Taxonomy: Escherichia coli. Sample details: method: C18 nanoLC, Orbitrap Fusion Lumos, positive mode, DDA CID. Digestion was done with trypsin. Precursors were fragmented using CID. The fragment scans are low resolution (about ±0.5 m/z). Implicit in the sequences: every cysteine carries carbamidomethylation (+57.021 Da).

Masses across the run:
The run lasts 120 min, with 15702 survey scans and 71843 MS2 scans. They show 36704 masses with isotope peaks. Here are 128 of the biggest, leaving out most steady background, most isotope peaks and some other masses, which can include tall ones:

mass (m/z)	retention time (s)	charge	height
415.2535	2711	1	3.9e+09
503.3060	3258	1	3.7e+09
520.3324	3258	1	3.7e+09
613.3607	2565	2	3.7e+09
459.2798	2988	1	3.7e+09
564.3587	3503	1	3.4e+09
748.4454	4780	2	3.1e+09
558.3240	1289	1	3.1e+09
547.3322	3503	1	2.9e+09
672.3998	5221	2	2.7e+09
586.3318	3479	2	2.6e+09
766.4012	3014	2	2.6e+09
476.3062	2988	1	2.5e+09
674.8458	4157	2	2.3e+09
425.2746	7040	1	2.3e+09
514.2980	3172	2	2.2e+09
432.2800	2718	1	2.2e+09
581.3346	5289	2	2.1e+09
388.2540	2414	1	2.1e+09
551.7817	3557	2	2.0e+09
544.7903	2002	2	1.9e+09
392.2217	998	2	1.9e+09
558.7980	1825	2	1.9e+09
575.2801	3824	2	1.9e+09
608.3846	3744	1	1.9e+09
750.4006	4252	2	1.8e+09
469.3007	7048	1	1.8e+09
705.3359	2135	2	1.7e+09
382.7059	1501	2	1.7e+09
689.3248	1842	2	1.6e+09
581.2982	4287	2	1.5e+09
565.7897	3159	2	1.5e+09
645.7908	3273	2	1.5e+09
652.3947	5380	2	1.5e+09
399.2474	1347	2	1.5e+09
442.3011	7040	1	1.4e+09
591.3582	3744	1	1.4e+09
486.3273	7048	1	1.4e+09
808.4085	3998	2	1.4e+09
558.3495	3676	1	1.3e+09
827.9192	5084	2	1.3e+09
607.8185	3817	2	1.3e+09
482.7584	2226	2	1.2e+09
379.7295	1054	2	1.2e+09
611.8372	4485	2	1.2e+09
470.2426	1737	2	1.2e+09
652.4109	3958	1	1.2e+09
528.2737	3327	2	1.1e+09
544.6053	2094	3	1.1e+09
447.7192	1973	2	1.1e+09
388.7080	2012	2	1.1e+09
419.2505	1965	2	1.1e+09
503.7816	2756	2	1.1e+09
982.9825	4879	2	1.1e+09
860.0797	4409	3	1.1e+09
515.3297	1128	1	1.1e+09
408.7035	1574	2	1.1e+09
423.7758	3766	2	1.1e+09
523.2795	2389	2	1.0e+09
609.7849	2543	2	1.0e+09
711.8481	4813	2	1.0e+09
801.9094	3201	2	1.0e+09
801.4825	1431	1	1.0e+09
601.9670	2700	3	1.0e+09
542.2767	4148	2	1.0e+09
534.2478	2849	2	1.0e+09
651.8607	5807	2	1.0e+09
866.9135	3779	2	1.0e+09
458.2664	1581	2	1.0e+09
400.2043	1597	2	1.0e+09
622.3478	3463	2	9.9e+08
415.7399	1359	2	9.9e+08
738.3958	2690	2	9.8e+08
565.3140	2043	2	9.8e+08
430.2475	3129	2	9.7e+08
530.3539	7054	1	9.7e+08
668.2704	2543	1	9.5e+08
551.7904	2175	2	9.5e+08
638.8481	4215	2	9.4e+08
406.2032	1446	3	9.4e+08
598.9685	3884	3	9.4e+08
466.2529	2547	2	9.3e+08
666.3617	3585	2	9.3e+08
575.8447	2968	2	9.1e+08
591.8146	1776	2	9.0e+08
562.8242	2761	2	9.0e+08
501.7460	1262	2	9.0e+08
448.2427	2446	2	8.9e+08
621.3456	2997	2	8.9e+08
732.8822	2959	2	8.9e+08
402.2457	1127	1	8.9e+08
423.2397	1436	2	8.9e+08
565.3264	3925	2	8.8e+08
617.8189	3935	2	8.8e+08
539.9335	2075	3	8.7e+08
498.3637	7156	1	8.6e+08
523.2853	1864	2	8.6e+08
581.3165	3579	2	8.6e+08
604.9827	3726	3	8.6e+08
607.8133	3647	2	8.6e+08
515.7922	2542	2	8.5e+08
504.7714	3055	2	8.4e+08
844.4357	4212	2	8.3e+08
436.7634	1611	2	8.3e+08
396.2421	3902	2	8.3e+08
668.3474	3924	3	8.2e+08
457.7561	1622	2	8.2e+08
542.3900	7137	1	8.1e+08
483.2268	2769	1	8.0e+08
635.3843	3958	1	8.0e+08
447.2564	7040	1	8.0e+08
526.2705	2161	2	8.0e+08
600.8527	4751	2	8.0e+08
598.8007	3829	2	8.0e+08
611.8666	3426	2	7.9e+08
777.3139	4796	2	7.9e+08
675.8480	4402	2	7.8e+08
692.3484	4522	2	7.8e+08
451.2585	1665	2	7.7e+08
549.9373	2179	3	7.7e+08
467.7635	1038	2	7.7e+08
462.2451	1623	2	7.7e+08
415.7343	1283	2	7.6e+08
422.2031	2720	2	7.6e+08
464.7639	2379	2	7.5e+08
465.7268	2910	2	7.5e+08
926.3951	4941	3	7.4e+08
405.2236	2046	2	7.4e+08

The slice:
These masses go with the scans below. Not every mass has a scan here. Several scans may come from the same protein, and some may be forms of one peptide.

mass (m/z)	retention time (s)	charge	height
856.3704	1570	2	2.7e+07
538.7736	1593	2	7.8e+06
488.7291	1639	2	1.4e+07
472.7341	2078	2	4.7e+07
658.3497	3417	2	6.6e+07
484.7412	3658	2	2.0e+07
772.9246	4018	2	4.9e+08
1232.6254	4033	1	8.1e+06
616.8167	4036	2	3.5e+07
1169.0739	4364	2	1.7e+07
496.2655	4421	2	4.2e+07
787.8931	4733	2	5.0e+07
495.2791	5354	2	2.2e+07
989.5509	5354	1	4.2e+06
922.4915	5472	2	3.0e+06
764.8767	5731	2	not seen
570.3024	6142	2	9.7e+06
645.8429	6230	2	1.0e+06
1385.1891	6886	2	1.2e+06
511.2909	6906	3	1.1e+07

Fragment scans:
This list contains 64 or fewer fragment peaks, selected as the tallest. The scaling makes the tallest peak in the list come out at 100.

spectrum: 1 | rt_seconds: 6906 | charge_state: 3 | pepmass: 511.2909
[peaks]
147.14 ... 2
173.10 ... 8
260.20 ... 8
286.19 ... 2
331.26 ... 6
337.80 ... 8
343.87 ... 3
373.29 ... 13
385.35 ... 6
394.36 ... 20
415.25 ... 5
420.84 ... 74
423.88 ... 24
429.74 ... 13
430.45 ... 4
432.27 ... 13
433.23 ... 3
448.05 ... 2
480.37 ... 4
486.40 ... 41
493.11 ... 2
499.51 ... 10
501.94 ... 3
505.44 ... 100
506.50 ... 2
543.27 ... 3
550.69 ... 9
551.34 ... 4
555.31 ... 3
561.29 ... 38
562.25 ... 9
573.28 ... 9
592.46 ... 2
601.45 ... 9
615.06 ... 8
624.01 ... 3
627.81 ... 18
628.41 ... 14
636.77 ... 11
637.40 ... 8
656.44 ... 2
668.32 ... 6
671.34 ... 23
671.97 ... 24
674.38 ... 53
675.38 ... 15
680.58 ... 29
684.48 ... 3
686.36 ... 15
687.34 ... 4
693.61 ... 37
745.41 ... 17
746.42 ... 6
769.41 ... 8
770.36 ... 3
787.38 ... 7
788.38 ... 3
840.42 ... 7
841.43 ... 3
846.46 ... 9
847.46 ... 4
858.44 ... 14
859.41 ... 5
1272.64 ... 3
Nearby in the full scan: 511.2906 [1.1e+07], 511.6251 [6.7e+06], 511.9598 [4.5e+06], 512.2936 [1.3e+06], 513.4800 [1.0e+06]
Rank 1: TAIESALTALETALK (0.99)
Protein: Chaperone protein DnaK (dnaK, P0A6Z0)
Fragment matches:
147.14	y1+
173.10	b2+
260.20	y2+
286.19	b3+
331.26	y3+
337.80	y6++
343.87	b7++
373.29	y7++
385.35	b8-H2O++
394.36	b8++
420.84	b9-H2O++
423.88	y8++
429.74	b9++
432.27	y4+
433.23	y4+ M+1
480.37	y9++
486.40	b10++
505.44	precursor-H2O+++
543.27	y5-H2O+
555.31	b6-H2O+
561.29	y5+
562.25	y5+ M+1
573.28	b6+
601.45	b12++
624.01	y12++
627.81	b13-H2O++
636.77	b13++
656.44	y6-H2O+
668.32	b7-H2O+
671.34	y13-H2O++
674.38	y6+
675.38	y6+ M+1
680.58	y13++
684.48	b14-H2O++
686.36	b7+
687.34	b7+ M+1
693.61	b14++
745.41	y7+
746.42	y7+ M+1
769.41	b8-H2O+
770.36	b8-H2O+ M+1
787.38	b8+
788.38	b8+ M+1
840.42	b9-H2O+
841.43	b9-H2O+ M+1
846.46	y8+
847.46	y8+ M+1
858.44	b9+
859.41	b9+ M+1
1272.64	b13+

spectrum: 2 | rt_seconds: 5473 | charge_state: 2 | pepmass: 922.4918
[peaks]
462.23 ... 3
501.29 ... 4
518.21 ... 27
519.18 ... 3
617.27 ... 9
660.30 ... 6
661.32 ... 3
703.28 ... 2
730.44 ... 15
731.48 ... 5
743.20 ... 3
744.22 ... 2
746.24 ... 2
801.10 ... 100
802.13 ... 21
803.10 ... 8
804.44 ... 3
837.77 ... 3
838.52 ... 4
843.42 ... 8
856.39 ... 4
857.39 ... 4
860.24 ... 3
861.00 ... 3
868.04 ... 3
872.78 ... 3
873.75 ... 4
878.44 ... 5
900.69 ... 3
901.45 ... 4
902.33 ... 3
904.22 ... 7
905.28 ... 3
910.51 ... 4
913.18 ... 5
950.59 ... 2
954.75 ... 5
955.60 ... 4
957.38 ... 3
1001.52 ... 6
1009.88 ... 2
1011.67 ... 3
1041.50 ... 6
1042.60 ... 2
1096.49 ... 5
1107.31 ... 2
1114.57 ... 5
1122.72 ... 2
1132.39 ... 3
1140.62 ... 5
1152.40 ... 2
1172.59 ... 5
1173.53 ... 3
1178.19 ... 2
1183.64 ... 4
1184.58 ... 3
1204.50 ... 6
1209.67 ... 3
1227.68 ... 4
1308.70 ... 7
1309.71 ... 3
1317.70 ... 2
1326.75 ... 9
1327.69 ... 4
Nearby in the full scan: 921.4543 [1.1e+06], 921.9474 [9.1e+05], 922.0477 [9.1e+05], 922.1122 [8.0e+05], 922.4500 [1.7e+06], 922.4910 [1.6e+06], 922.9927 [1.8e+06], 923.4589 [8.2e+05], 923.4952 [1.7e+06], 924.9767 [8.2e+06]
Rank 1: GLSVSDIDDVILVGGQTR (0.90)
Protein: Chaperone protein DnaK (dnaK, P0A6Z0)
Fragment matches:
501.29	y5-NH3+
518.21	y5+
519.18	y5+ M+1
617.27	y6+
730.44	y7+
731.48	y7+ M+1
843.42	y8+
1001.52	b10+
1096.49	b11-H2O+
1114.57	b11+
1172.59	y11+
1173.53	y11+ M+1
1209.67	b12-H2O+
1227.68	b12+
1308.70	b13-H2O+
1309.71	b13-H2O+ M+1
1326.75	b13+
1327.69	b13+ M+1

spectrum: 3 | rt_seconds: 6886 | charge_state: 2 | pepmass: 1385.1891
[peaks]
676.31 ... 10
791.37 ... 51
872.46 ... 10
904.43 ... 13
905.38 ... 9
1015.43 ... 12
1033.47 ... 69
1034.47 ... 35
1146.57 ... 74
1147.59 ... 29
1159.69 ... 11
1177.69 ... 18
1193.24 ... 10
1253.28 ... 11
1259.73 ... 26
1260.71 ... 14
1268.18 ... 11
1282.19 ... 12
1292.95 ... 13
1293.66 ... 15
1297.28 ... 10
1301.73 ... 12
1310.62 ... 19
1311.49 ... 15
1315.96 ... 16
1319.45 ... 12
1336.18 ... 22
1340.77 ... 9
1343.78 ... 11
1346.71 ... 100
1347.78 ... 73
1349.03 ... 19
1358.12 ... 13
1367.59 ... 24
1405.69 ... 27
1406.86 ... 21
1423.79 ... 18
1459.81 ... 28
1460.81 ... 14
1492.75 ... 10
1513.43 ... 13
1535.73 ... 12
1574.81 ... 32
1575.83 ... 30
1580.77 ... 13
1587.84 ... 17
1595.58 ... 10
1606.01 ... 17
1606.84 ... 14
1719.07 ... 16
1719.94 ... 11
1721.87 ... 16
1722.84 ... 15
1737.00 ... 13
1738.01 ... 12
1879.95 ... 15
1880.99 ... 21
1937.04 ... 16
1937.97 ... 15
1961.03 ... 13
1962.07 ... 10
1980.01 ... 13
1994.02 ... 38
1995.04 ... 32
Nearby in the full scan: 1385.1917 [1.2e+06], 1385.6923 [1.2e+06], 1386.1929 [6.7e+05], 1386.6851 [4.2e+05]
Rank 1: TIAVYDLGGGTFDISIIEIDEVDGEK (0.99)
Protein: Chaperone protein DnaK (dnaK, P0A6Z0)
Fragment matches:
676.31	y6+
791.37	y7+
872.46	b9-H2O+
904.43	y8+
905.38	y8+ M+1
1033.47	y9+
1034.47	y9+ M+1
1146.57	y10+
1147.59	y10+ M+1
1177.69	b12-H2O+
1193.24	y22++
1259.73	y11+
1260.71	y11+ M+1
1310.62	b13+
1311.49	b13+ M+1
1346.71	y12+
1347.78	y12+ M+1
1405.69	b14-H2O+
1406.86	b14-H2O+ M+1
1423.79	b14+
1459.81	y13+
1460.81	y13+ M+1
1492.75	b15-H2O+
1574.81	y14+
1575.83	y14+ M+1
1721.87	y15+
1722.84	y15+ M+1
1737.00	b17+
1738.01	b17+ M+1
1879.95	y17+
1880.99	y17+ M+1
1937.04	y18+
1937.97	y18+ M+1
1961.03	b19-H2O+
1962.07	b19-H2O+ M+1
1994.02	y19+
1995.04	y19+ M+1

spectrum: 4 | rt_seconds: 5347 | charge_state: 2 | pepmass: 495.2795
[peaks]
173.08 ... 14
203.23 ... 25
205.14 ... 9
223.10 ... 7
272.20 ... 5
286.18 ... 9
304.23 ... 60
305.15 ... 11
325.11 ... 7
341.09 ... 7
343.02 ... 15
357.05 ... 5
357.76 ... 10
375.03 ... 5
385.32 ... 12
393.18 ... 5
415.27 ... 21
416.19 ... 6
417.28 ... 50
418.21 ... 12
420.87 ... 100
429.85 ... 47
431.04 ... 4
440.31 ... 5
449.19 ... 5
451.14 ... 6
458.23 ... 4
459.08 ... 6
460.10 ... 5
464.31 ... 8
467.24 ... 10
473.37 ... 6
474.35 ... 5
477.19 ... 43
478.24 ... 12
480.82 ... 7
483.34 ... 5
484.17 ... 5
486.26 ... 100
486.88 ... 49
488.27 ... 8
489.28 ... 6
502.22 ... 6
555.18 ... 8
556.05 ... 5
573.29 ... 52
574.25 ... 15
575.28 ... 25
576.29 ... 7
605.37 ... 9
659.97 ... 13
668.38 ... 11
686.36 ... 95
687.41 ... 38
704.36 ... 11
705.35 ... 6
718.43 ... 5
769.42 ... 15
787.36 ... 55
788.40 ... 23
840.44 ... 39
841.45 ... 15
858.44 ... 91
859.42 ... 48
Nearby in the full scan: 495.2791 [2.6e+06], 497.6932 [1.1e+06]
Compared with scan 1, this peptide measures about 542.31 Da lighter. Recurring here: that scan's b2+, b3+, b6+, b7+, b8+ and b9+. Moved by the same mass: that scan's y7+ to 203.23 (y2+ here), y8+ to 304.23 (y3+ here).
Rank 1: TAIESALTAL (0.99)
Protein: Chaperone protein DnaK (dnaK, P0A6Z0)
Fragment matches:
173.08	b2+
203.23	y2+
286.18	b3+
304.23	y3+
415.27	b4+
416.19	b4+ M+1
417.28	y4+
418.21	y4+ M+1
486.26	precursor-H2O++
488.27	y5+
502.22	b5+
555.18	b6-H2O+
573.29	b6+
574.25	b6+ M+1
575.28	y6+
576.29	y6+ M+1
668.38	b7-H2O+
686.36	b7+
687.41	b7+ M+1
704.36	y7+
705.35	y7+ M+1
769.42	b8-H2O+
787.36	b8+
788.40	b8+ M+1
840.44	b9-H2O+
841.45	b9-H2O+ M+1
858.44	b9+
859.42	b9+ M+1

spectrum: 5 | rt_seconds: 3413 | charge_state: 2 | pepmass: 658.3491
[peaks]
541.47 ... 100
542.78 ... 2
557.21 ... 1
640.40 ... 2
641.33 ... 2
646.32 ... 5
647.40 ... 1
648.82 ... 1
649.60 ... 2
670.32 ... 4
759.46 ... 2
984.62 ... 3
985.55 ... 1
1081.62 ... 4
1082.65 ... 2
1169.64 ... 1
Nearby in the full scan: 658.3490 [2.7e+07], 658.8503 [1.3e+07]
Rank 1: M[+31.9898]APPQISAEVLK (0.40)
Protein: Chaperone protein DnaK (dnaK, P0A6Z0), if the peptide is right
Fragment matches:
541.47	y10++
557.21	b5+
646.32	y6+
647.40	y6+ M+1
649.60	precursor-H2O++
670.32	b6+
984.62	y9+
985.55	y9+ M+1
1081.62	y10+
1082.65	y10+ M+1
1169.64	b11+

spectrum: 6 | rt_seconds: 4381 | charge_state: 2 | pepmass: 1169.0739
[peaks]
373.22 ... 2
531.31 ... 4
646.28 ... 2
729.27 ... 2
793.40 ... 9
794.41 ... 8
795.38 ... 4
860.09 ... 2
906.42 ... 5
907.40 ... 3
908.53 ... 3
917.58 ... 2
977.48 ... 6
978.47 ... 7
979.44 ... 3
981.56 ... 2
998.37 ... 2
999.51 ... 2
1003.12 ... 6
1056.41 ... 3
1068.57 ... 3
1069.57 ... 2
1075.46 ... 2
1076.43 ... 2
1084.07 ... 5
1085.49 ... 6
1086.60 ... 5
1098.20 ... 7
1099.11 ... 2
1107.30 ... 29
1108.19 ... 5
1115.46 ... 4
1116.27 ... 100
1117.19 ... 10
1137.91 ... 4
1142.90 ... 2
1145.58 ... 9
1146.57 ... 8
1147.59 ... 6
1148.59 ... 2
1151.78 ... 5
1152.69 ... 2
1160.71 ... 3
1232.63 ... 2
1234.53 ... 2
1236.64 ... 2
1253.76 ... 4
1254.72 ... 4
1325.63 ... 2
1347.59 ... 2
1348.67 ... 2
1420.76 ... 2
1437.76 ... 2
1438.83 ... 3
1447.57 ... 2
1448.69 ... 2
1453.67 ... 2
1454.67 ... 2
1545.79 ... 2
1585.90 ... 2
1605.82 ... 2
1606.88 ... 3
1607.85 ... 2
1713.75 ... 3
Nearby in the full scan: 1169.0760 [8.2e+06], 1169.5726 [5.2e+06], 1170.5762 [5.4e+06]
Rank 1: IIGIDLGTTNSCVAIM[+31.9898]DGTTPR (0.35)
Protein: Chaperone protein DnaK (dnaK, P0A6Z0), if the peptide is right
Fragment matches:
373.22	y3+
531.31	y5+
646.28	y6+
981.56	b10-NH3+
1068.57	b11-NH3+
1069.57	b11-NH3+ M+1
1075.46	y10-NH3+
1085.49	b11+
1086.60	b11+ M+1

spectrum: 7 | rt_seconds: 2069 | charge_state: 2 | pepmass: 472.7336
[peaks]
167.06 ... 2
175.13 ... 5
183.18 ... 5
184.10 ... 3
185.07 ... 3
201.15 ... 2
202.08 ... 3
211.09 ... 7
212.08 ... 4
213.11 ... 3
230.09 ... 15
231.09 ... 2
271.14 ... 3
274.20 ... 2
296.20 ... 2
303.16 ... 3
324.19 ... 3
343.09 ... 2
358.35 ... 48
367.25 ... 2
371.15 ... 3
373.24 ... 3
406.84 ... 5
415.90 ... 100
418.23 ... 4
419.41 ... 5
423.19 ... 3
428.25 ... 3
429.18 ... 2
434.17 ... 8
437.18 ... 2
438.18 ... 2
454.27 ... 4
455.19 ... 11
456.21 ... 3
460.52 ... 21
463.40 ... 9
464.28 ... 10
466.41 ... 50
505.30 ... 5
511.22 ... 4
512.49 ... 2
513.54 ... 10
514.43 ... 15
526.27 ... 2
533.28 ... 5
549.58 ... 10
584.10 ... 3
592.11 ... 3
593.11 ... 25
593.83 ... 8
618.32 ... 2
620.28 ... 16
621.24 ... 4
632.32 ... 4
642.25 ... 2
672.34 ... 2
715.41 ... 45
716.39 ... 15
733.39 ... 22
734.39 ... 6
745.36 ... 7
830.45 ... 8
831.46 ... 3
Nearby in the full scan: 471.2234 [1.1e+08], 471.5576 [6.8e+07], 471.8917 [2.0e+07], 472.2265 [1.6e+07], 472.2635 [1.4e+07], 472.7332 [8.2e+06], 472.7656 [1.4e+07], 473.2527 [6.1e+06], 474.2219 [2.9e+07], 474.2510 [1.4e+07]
Rank 1: NDPLAMQR (0.99)
Protein: Chaperone protein DnaK (dnaK, P0A6Z0)
Fragment matches:
175.13	y1+
202.08	a2+
230.09	b2+
303.16	y2+
358.35	y6++
415.90	y7++
423.19	b4-NH3+
434.17	y3+
505.30	y4+
511.22	b5+
715.41	y6+
716.39	y6+ M+1
830.45	y7+
831.46	y7+ M+1

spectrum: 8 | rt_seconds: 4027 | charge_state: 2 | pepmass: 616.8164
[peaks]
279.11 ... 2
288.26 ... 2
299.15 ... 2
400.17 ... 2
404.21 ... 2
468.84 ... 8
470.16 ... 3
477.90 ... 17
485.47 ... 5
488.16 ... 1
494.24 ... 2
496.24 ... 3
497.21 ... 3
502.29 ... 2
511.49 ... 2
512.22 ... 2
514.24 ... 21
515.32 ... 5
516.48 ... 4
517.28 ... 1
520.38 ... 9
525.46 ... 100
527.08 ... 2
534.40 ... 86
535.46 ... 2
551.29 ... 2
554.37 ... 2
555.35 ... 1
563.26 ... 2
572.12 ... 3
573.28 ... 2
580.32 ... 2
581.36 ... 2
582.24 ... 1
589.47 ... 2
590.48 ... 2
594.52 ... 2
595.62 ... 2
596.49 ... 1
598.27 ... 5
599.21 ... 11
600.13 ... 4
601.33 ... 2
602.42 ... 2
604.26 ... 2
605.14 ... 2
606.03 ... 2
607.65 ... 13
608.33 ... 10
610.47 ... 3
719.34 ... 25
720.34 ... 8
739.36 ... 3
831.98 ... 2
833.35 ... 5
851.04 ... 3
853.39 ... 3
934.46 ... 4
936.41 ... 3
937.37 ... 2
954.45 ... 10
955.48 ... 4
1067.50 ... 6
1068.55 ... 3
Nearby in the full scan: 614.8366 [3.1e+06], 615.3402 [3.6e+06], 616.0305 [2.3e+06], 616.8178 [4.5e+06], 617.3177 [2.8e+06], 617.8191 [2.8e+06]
Rank 1: QAVTNPQNTLF (0.99)
Protein: Chaperone protein DnaK (dnaK, P0A6Z0)
Fragment matches:
279.11	y2+
494.24	y4+
496.24	b5-H2O+
514.24	b5+
515.32	b5+ M+1
604.26	y5-H2O+
607.65	precursor-H2O++
719.34	y6+
720.34	y6+ M+1
739.36	b7+
833.35	y7+
853.39	b8+
934.46	y8+
936.41	b9-H2O+
954.45	b9+
955.48	b9+ M+1
1067.50	b10+
1068.55	b10+ M+1

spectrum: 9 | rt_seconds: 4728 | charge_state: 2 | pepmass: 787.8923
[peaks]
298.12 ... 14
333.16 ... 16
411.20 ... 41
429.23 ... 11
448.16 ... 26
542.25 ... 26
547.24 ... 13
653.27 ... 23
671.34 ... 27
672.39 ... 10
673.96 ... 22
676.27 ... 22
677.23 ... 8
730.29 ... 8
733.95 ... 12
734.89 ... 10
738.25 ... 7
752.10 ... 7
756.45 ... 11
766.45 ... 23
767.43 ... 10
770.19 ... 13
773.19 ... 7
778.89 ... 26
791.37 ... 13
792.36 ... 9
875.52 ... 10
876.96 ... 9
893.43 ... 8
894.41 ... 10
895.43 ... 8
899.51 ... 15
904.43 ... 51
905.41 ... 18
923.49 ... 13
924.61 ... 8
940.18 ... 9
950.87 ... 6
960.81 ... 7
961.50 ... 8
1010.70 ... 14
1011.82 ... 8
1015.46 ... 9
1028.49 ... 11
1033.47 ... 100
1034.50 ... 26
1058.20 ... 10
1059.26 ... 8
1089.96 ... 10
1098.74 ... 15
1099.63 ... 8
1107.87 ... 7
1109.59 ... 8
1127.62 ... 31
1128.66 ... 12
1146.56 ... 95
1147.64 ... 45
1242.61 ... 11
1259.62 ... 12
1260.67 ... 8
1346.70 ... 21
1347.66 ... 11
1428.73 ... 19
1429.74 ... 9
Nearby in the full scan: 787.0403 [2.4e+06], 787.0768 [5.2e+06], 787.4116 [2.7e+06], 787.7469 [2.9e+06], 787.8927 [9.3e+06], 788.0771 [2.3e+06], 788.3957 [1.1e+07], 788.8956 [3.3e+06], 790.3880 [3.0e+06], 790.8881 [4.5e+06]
Compared with scan 3, the neutral mass is about 1194.59 Da lighter. The peaks in common include scan 3's y6+, y7+, y8+, y9+, y10+, y11+ and y12+. Shifted by that mass: that scan's b17+ to 542.25 (b5+ here).
Rank 1: DISIIEIDEVDGEK (0.99)
Protein: Chaperone protein DnaK (dnaK, P0A6Z0)
Fragment matches:
298.12	b3-H2O+
333.16	y3+
411.20	b4-H2O+
429.23	b4+
448.16	y4+
542.25	b5+
547.24	y5+
653.27	b6-H2O+
671.34	b6+
672.39	b6+ M+1
673.96	y12++
676.27	y6+
677.23	y6+ M+1
730.29	y13++
756.45	a7+
766.45	b7-H2O+
767.43	b7-H2O+ M+1
773.19	y7-H2O+
778.89	precursor-H2O++
791.37	y7+
899.51	b8+
904.43	y8+
905.41	y8+ M+1
1015.46	y9-H2O+
1028.49	b9+
1033.47	y9+
1034.50	y9+ M+1
1109.59	b10-H2O+
1127.62	b10+
1128.66	b10+ M+1
1146.56	y10+
1147.64	y10+ M+1
1242.61	b11+
1259.62	y11+
1260.67	y11+ M+1
1346.70	y12+
1347.66	y12+ M+1
1428.73	b13+
1429.74	b13+ M+1

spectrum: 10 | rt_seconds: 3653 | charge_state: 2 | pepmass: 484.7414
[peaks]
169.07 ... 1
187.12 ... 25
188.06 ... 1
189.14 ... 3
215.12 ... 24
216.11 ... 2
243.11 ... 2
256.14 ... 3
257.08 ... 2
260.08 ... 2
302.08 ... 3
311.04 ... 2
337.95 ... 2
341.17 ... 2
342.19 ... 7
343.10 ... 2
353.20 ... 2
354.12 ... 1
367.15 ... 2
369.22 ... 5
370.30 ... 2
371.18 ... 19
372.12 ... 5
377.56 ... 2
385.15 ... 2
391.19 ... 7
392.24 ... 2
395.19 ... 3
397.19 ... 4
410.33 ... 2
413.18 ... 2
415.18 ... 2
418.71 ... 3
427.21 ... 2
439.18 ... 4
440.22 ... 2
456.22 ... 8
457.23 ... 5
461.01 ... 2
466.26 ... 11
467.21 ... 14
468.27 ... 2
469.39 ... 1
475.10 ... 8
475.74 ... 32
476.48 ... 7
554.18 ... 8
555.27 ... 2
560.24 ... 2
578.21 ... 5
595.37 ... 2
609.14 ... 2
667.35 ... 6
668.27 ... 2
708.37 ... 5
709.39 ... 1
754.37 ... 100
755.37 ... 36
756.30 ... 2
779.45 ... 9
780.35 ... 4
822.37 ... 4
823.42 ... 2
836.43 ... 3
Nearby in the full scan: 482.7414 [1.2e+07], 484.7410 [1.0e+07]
Rank 1: DVSIM[+31.9898]PFK (0.90)
Protein: Chaperone protein DnaK (dnaK, P0A6Z0)
Fragment matches:
187.12	a2+
215.12	b2+
302.08	b3+
391.19	y3+
392.24	y3+ M+1
397.19	b4-H2O+
475.74	precursor-H2O++
554.18	y4+
555.27	y4+ M+1
578.21	b5+
667.35	y5+
668.27	y5+ M+1
754.37	y6+
755.37	y6+ M+1
822.37	b7+
823.42	b7+ M+1
836.43	y7-NH3+

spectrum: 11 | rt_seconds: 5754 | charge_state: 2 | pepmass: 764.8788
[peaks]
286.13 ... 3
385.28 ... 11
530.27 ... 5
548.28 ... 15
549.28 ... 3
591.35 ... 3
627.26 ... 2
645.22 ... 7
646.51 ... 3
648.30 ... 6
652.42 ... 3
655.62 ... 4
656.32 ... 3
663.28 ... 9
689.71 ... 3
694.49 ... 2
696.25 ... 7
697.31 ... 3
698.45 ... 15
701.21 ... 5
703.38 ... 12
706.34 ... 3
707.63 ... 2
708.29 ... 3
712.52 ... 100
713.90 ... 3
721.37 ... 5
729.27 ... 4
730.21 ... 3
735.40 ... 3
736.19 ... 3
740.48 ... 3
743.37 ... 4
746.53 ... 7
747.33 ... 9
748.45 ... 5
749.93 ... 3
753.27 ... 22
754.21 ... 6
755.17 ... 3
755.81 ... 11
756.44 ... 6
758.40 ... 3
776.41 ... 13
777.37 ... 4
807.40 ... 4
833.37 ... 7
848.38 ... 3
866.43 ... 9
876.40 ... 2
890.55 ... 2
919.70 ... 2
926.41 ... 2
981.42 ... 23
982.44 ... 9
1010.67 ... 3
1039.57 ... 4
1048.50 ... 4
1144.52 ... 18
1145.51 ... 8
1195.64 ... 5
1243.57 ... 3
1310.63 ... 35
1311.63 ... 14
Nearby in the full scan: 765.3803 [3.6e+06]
Relative to scan 3, this peptide measures about 1240.62 Da lighter. Recurring here: scan 3's b13+. Moved by the same mass: that scan's y18+ to 696.25 (y7+ here), y19+ to 753.27 (y8+ here).
Rank 1: TIAVYDLGGGTFDIS (0.99)
Protein: Chaperone protein DnaK (dnaK, P0A6Z0)
Fragment matches:
286.13	b3+
385.28	b4+
530.27	b5-H2O+
548.28	b5+
549.28	b5+ M+1
645.22	b6-H2O+
663.28	b6+
696.25	y7+
697.31	y7+ M+1
735.40	y8-H2O+
753.27	y8+
754.21	y8+ M+1
755.81	precursor-H2O++
758.40	b7-H2O+
776.41	b7+
777.37	b7+ M+1
833.37	b8+
848.38	y9-H2O+
866.43	y9+
890.55	b9+
981.42	y10+
982.44	y10+ M+1
1048.50	b11+
1144.52	y11+
1145.51	y11+ M+1
1195.64	b12+
1243.57	y12+
1310.63	b13+
1311.63	b13+ M+1

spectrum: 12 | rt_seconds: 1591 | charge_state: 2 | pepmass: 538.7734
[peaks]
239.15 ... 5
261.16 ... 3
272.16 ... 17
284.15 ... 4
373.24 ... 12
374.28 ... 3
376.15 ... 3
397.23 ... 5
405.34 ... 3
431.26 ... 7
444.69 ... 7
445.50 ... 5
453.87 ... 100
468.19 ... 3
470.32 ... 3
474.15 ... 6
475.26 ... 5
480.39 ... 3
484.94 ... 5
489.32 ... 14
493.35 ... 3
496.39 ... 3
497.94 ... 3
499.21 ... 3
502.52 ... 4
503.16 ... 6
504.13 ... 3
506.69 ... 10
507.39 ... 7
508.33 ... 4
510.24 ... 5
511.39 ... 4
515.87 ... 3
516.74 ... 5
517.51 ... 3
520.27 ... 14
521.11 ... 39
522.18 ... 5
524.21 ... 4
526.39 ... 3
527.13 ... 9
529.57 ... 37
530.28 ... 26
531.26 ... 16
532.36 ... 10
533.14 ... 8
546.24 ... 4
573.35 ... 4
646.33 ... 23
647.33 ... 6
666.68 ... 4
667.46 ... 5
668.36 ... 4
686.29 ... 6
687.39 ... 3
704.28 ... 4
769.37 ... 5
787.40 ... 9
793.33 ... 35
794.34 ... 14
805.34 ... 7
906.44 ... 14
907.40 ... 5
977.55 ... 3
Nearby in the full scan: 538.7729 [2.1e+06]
Rank 1: VAIM[+15.9949]DGTTPR (0.99)
Protein: Chaperone protein DnaK (dnaK, P0A6Z0)
Fragment matches:
272.16	y2+
284.15	b3+
373.24	y3+
374.28	y3+ M+1
431.26	b4+
453.87	y8++
489.32	y9++
529.57	precursor-H2O++
531.26	y5+
546.24	b5+
646.33	y6+
647.33	y6+ M+1
686.29	b7-H2O+
687.39	b7-H2O+ M+1
704.28	b7+
787.40	b8-H2O+
793.33	y7+
794.34	y7+ M+1
805.34	b8+
906.44	y8+
907.40	y8+ M+1
977.55	y9+

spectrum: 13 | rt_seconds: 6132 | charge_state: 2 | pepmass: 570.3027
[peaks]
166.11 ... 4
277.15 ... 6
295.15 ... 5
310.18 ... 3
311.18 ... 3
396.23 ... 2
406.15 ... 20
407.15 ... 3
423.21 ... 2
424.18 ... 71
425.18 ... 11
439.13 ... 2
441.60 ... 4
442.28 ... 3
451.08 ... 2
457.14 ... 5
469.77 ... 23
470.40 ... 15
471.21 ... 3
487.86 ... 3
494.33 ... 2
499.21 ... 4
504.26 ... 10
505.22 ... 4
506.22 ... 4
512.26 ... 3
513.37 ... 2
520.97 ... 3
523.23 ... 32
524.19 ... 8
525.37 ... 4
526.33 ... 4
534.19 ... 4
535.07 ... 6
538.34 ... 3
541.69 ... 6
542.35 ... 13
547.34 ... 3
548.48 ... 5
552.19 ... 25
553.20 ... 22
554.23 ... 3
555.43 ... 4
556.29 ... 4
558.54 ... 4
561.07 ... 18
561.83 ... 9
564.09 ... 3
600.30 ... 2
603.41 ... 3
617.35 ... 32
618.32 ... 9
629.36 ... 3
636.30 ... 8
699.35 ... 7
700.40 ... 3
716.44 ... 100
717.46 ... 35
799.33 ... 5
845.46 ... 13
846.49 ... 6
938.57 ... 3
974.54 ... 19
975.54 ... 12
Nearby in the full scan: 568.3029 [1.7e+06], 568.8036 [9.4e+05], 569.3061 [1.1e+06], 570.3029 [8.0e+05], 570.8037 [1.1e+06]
Rank 1: LINYLVEEF (0.99)
Protein: Chaperone protein DnaK (dnaK, P0A6Z0)
Fragment matches:
166.11	y1+
277.15	y2-H2O+
295.15	y2+
406.15	y3-H2O+
424.18	y3+
425.18	y3+ M+1
504.26	b4+
523.23	y4+
524.19	y4+ M+1
561.07	precursor-H2O++
600.30	b5-NH3+
617.35	b5+
636.30	y5+
699.35	b6-NH3+
700.40	b6-NH3+ M+1
716.44	b6+
717.46	b6+ M+1
799.33	y6+
845.46	b7+
846.49	b7+ M+1
974.54	b8+
975.54	b8+ M+1

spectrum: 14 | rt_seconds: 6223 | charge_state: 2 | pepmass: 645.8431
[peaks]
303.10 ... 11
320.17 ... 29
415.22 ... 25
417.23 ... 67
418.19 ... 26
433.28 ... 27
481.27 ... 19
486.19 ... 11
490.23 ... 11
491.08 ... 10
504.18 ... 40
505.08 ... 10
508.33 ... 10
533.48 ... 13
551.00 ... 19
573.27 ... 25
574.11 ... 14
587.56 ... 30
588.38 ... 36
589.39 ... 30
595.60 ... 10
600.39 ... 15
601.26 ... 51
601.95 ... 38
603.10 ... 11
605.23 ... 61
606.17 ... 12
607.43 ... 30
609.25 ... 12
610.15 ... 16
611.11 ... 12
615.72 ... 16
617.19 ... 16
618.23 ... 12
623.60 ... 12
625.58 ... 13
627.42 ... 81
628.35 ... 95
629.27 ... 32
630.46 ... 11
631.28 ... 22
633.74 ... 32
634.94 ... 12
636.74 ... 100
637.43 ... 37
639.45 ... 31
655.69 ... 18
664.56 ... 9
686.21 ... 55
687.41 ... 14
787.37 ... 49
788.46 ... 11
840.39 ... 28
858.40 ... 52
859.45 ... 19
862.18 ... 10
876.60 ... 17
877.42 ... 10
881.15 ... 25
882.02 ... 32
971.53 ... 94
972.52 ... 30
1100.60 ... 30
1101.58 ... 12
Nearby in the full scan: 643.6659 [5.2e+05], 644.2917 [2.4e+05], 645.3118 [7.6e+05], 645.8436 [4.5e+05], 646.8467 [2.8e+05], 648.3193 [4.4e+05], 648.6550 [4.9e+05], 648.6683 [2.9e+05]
Against scan 1, this peptide measures about 241.18 Da lighter. Recurring here: that scan's b6+, b7+, b8+ and b9+. Shifted by that mass: that scan's y5+ to 320.17 (y3+ here), y6+ to 433.28 (y4+ here), y7+ to 504.18 (y5+ here), y8+ to 605.23 (y6+ here).
Rank 1: TAIESALTALETA (0.99)
Protein: Chaperone protein DnaK (dnaK, P0A6Z0)
Fragment matches:
320.17	y3+
415.22	b4+
433.28	y4+
486.19	y5-H2O+
504.18	y5+
505.08	y5+ M+1
573.27	b6+
605.23	y6+
606.17	y6+ M+1
636.74	precursor-H2O++
686.21	b7+
687.41	b7+ M+1
787.37	b8+
788.46	b8+ M+1
840.39	b9-H2O+
858.40	b9+
859.45	b9+ M+1
971.53	b10+
972.52	b10+ M+1
1100.60	b11+
1101.58	b11+ M+1

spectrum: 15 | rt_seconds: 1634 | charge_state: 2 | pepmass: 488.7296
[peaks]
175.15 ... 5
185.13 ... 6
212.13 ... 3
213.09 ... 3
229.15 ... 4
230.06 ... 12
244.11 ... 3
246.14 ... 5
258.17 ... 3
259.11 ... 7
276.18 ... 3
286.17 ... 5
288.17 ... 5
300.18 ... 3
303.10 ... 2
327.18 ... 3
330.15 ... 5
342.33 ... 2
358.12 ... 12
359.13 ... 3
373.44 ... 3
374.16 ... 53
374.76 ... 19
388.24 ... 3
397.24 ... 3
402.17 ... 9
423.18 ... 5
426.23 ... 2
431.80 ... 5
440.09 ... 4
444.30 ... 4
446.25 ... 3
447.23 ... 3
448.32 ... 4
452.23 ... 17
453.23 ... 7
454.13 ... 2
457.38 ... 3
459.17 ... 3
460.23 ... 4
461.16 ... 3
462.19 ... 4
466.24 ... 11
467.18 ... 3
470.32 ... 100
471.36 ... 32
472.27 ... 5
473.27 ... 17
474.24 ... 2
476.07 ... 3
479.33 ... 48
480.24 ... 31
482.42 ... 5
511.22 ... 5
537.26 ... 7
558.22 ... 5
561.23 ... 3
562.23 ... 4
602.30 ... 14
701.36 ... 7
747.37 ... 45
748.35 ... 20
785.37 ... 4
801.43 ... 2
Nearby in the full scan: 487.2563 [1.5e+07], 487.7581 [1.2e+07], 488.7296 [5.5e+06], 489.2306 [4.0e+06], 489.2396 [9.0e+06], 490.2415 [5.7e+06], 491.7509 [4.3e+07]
Compared with scan 7, the neutral mass is about 31.99 Da heavier. Shared peaks include that scan's b2+, b5+, y1+ and y2+. Shifted by that mass, divided by the ion's charge: that scan's y3+ to 466.24, y4+ to 537.26, y6+ to 747.37, y6++ to 374.16.
Rank 1: NDPLAM[+31.9898]QR (0.90)
Protein: Chaperone protein DnaK (dnaK, P0A6Z0)
Fragment matches:
175.15	y1+
212.13	b2-H2O+
230.06	b2+
286.17	y2-NH3+
303.10	y2+
327.18	b3+
374.16	y6++
423.18	b4-NH3+
466.24	y3+
467.18	y3+ M+1
479.33	precursor-H2O++
511.22	b5+
537.26	y4+
747.37	y6+
748.35	y6+ M+1
785.37	b7-NH3+

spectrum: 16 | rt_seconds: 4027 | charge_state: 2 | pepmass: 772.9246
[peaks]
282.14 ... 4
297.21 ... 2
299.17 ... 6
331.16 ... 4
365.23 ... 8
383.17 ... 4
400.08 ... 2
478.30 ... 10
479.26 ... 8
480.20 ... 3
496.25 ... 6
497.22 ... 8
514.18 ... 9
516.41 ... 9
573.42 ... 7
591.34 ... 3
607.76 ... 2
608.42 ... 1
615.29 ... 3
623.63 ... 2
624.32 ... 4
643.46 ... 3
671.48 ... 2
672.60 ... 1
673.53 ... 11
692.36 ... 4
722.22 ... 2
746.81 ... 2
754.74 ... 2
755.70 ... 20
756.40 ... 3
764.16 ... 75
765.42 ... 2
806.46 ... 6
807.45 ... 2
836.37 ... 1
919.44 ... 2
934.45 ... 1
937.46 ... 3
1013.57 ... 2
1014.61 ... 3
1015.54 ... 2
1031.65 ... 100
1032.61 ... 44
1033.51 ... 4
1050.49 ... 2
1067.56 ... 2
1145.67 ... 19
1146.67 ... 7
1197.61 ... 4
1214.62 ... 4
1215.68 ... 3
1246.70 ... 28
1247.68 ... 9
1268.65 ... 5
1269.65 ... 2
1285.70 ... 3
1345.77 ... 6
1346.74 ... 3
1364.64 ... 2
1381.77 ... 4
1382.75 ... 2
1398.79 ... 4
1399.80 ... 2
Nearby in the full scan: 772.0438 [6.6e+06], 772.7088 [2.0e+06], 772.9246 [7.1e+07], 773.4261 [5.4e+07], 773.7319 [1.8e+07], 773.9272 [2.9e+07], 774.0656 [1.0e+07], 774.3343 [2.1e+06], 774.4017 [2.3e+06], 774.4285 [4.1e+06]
Relative to scan 8, the neutral mass is about 312.22 Da heavier. Shared peaks include that scan's b5+ and b10+. Moved by the same mass: that scan's y2+ to 591.34 (y5+ here), y4+ to 806.46 (y7+ here), y6+ to 1031.65 (y9+ here), y7+ to 1145.67 (y10+ here), y8+ to 1246.70 (y11+ here).
Rank 1: QAVTNPQNTLFAIK (0.99)
Protein: Chaperone protein DnaK (dnaK, P0A6Z0)
Fragment matches:
282.14	b3-NH3+
299.17	b3+
331.16	y3+
383.17	b4-NH3+
478.30	y4+
496.25	b5-H2O+
497.22	b5-NH3+
514.18	b5+
516.41	y9++
591.34	y5+
673.53	y12++
692.36	y6+
764.16	precursor-H2O++
806.46	y7+
807.45	y7+ M+1
836.37	b8-NH3+
937.46	b9-NH3+
1013.57	y9-H2O+
1014.61	y9-NH3+
1015.54	y9-NH3+ M+1
1031.65	y9+
1032.61	y9+ M+1
1050.49	b10-NH3+
1067.56	b10+
1145.67	y10+
1146.67	y10+ M+1
1197.61	b11-NH3+
1214.62	b11+
1215.68	b11+ M+1
1246.70	y11+
1247.68	y11+ M+1
1268.65	b12-NH3+
1269.65	b12-NH3+ M+1
1285.70	b12+
1345.77	y12+
1346.74	y12+ M+1
1381.77	b13-NH3+
1382.75	b13-NH3+ M+1

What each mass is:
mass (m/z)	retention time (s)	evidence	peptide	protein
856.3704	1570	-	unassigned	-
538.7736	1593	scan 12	VAIM[+15.9949]DGTTPR	dnaK
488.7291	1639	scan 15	NDPLAM[+31.9898]QR	dnaK
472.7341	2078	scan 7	NDPLAMQR	dnaK
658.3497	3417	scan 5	M[+31.9898]APPQISAEVLK (only a guess)	dnaK, if the peptide is right
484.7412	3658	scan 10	DVSIM[+31.9898]PFK	dnaK
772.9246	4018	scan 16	QAVTNPQNTLFAIK	dnaK
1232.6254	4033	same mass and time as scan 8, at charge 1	QAVTNPQNTLF	dnaK
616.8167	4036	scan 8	QAVTNPQNTLF	dnaK
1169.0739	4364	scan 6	IIGIDLGTTNSCVAIM[+31.9898]DGTTPR (only a guess)	dnaK, if the peptide is right
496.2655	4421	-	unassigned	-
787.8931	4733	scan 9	DISIIEIDEVDGEK	dnaK
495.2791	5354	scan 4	TAIESALTAL	dnaK
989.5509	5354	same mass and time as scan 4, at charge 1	TAIESALTAL	dnaK
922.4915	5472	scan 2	GLSVSDIDDVILVGGQTR	dnaK
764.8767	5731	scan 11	TIAVYDLGGGTFDIS	dnaK
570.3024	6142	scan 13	LINYLVEEF	dnaK
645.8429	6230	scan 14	TAIESALTALETA	dnaK
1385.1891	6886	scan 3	TIAVYDLGGGTFDISIIEIDEVDGEK	dnaK
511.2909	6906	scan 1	TAIESALTALETALK	dnaK

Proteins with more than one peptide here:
- Scans 1, 2, 3, 4, 7, 8, 9, 10, 11, 12, 13, 14, 15 and 16: 13 peptides of Chaperone protein DnaK (dnaK, P0A6Z0). These scans cover residues 16-25, 57-70, 85-92, 189-214, 236-244, 254-261, 328-345 and 563-577 of its 638 residues. Scans 5 and 6 may belong here too.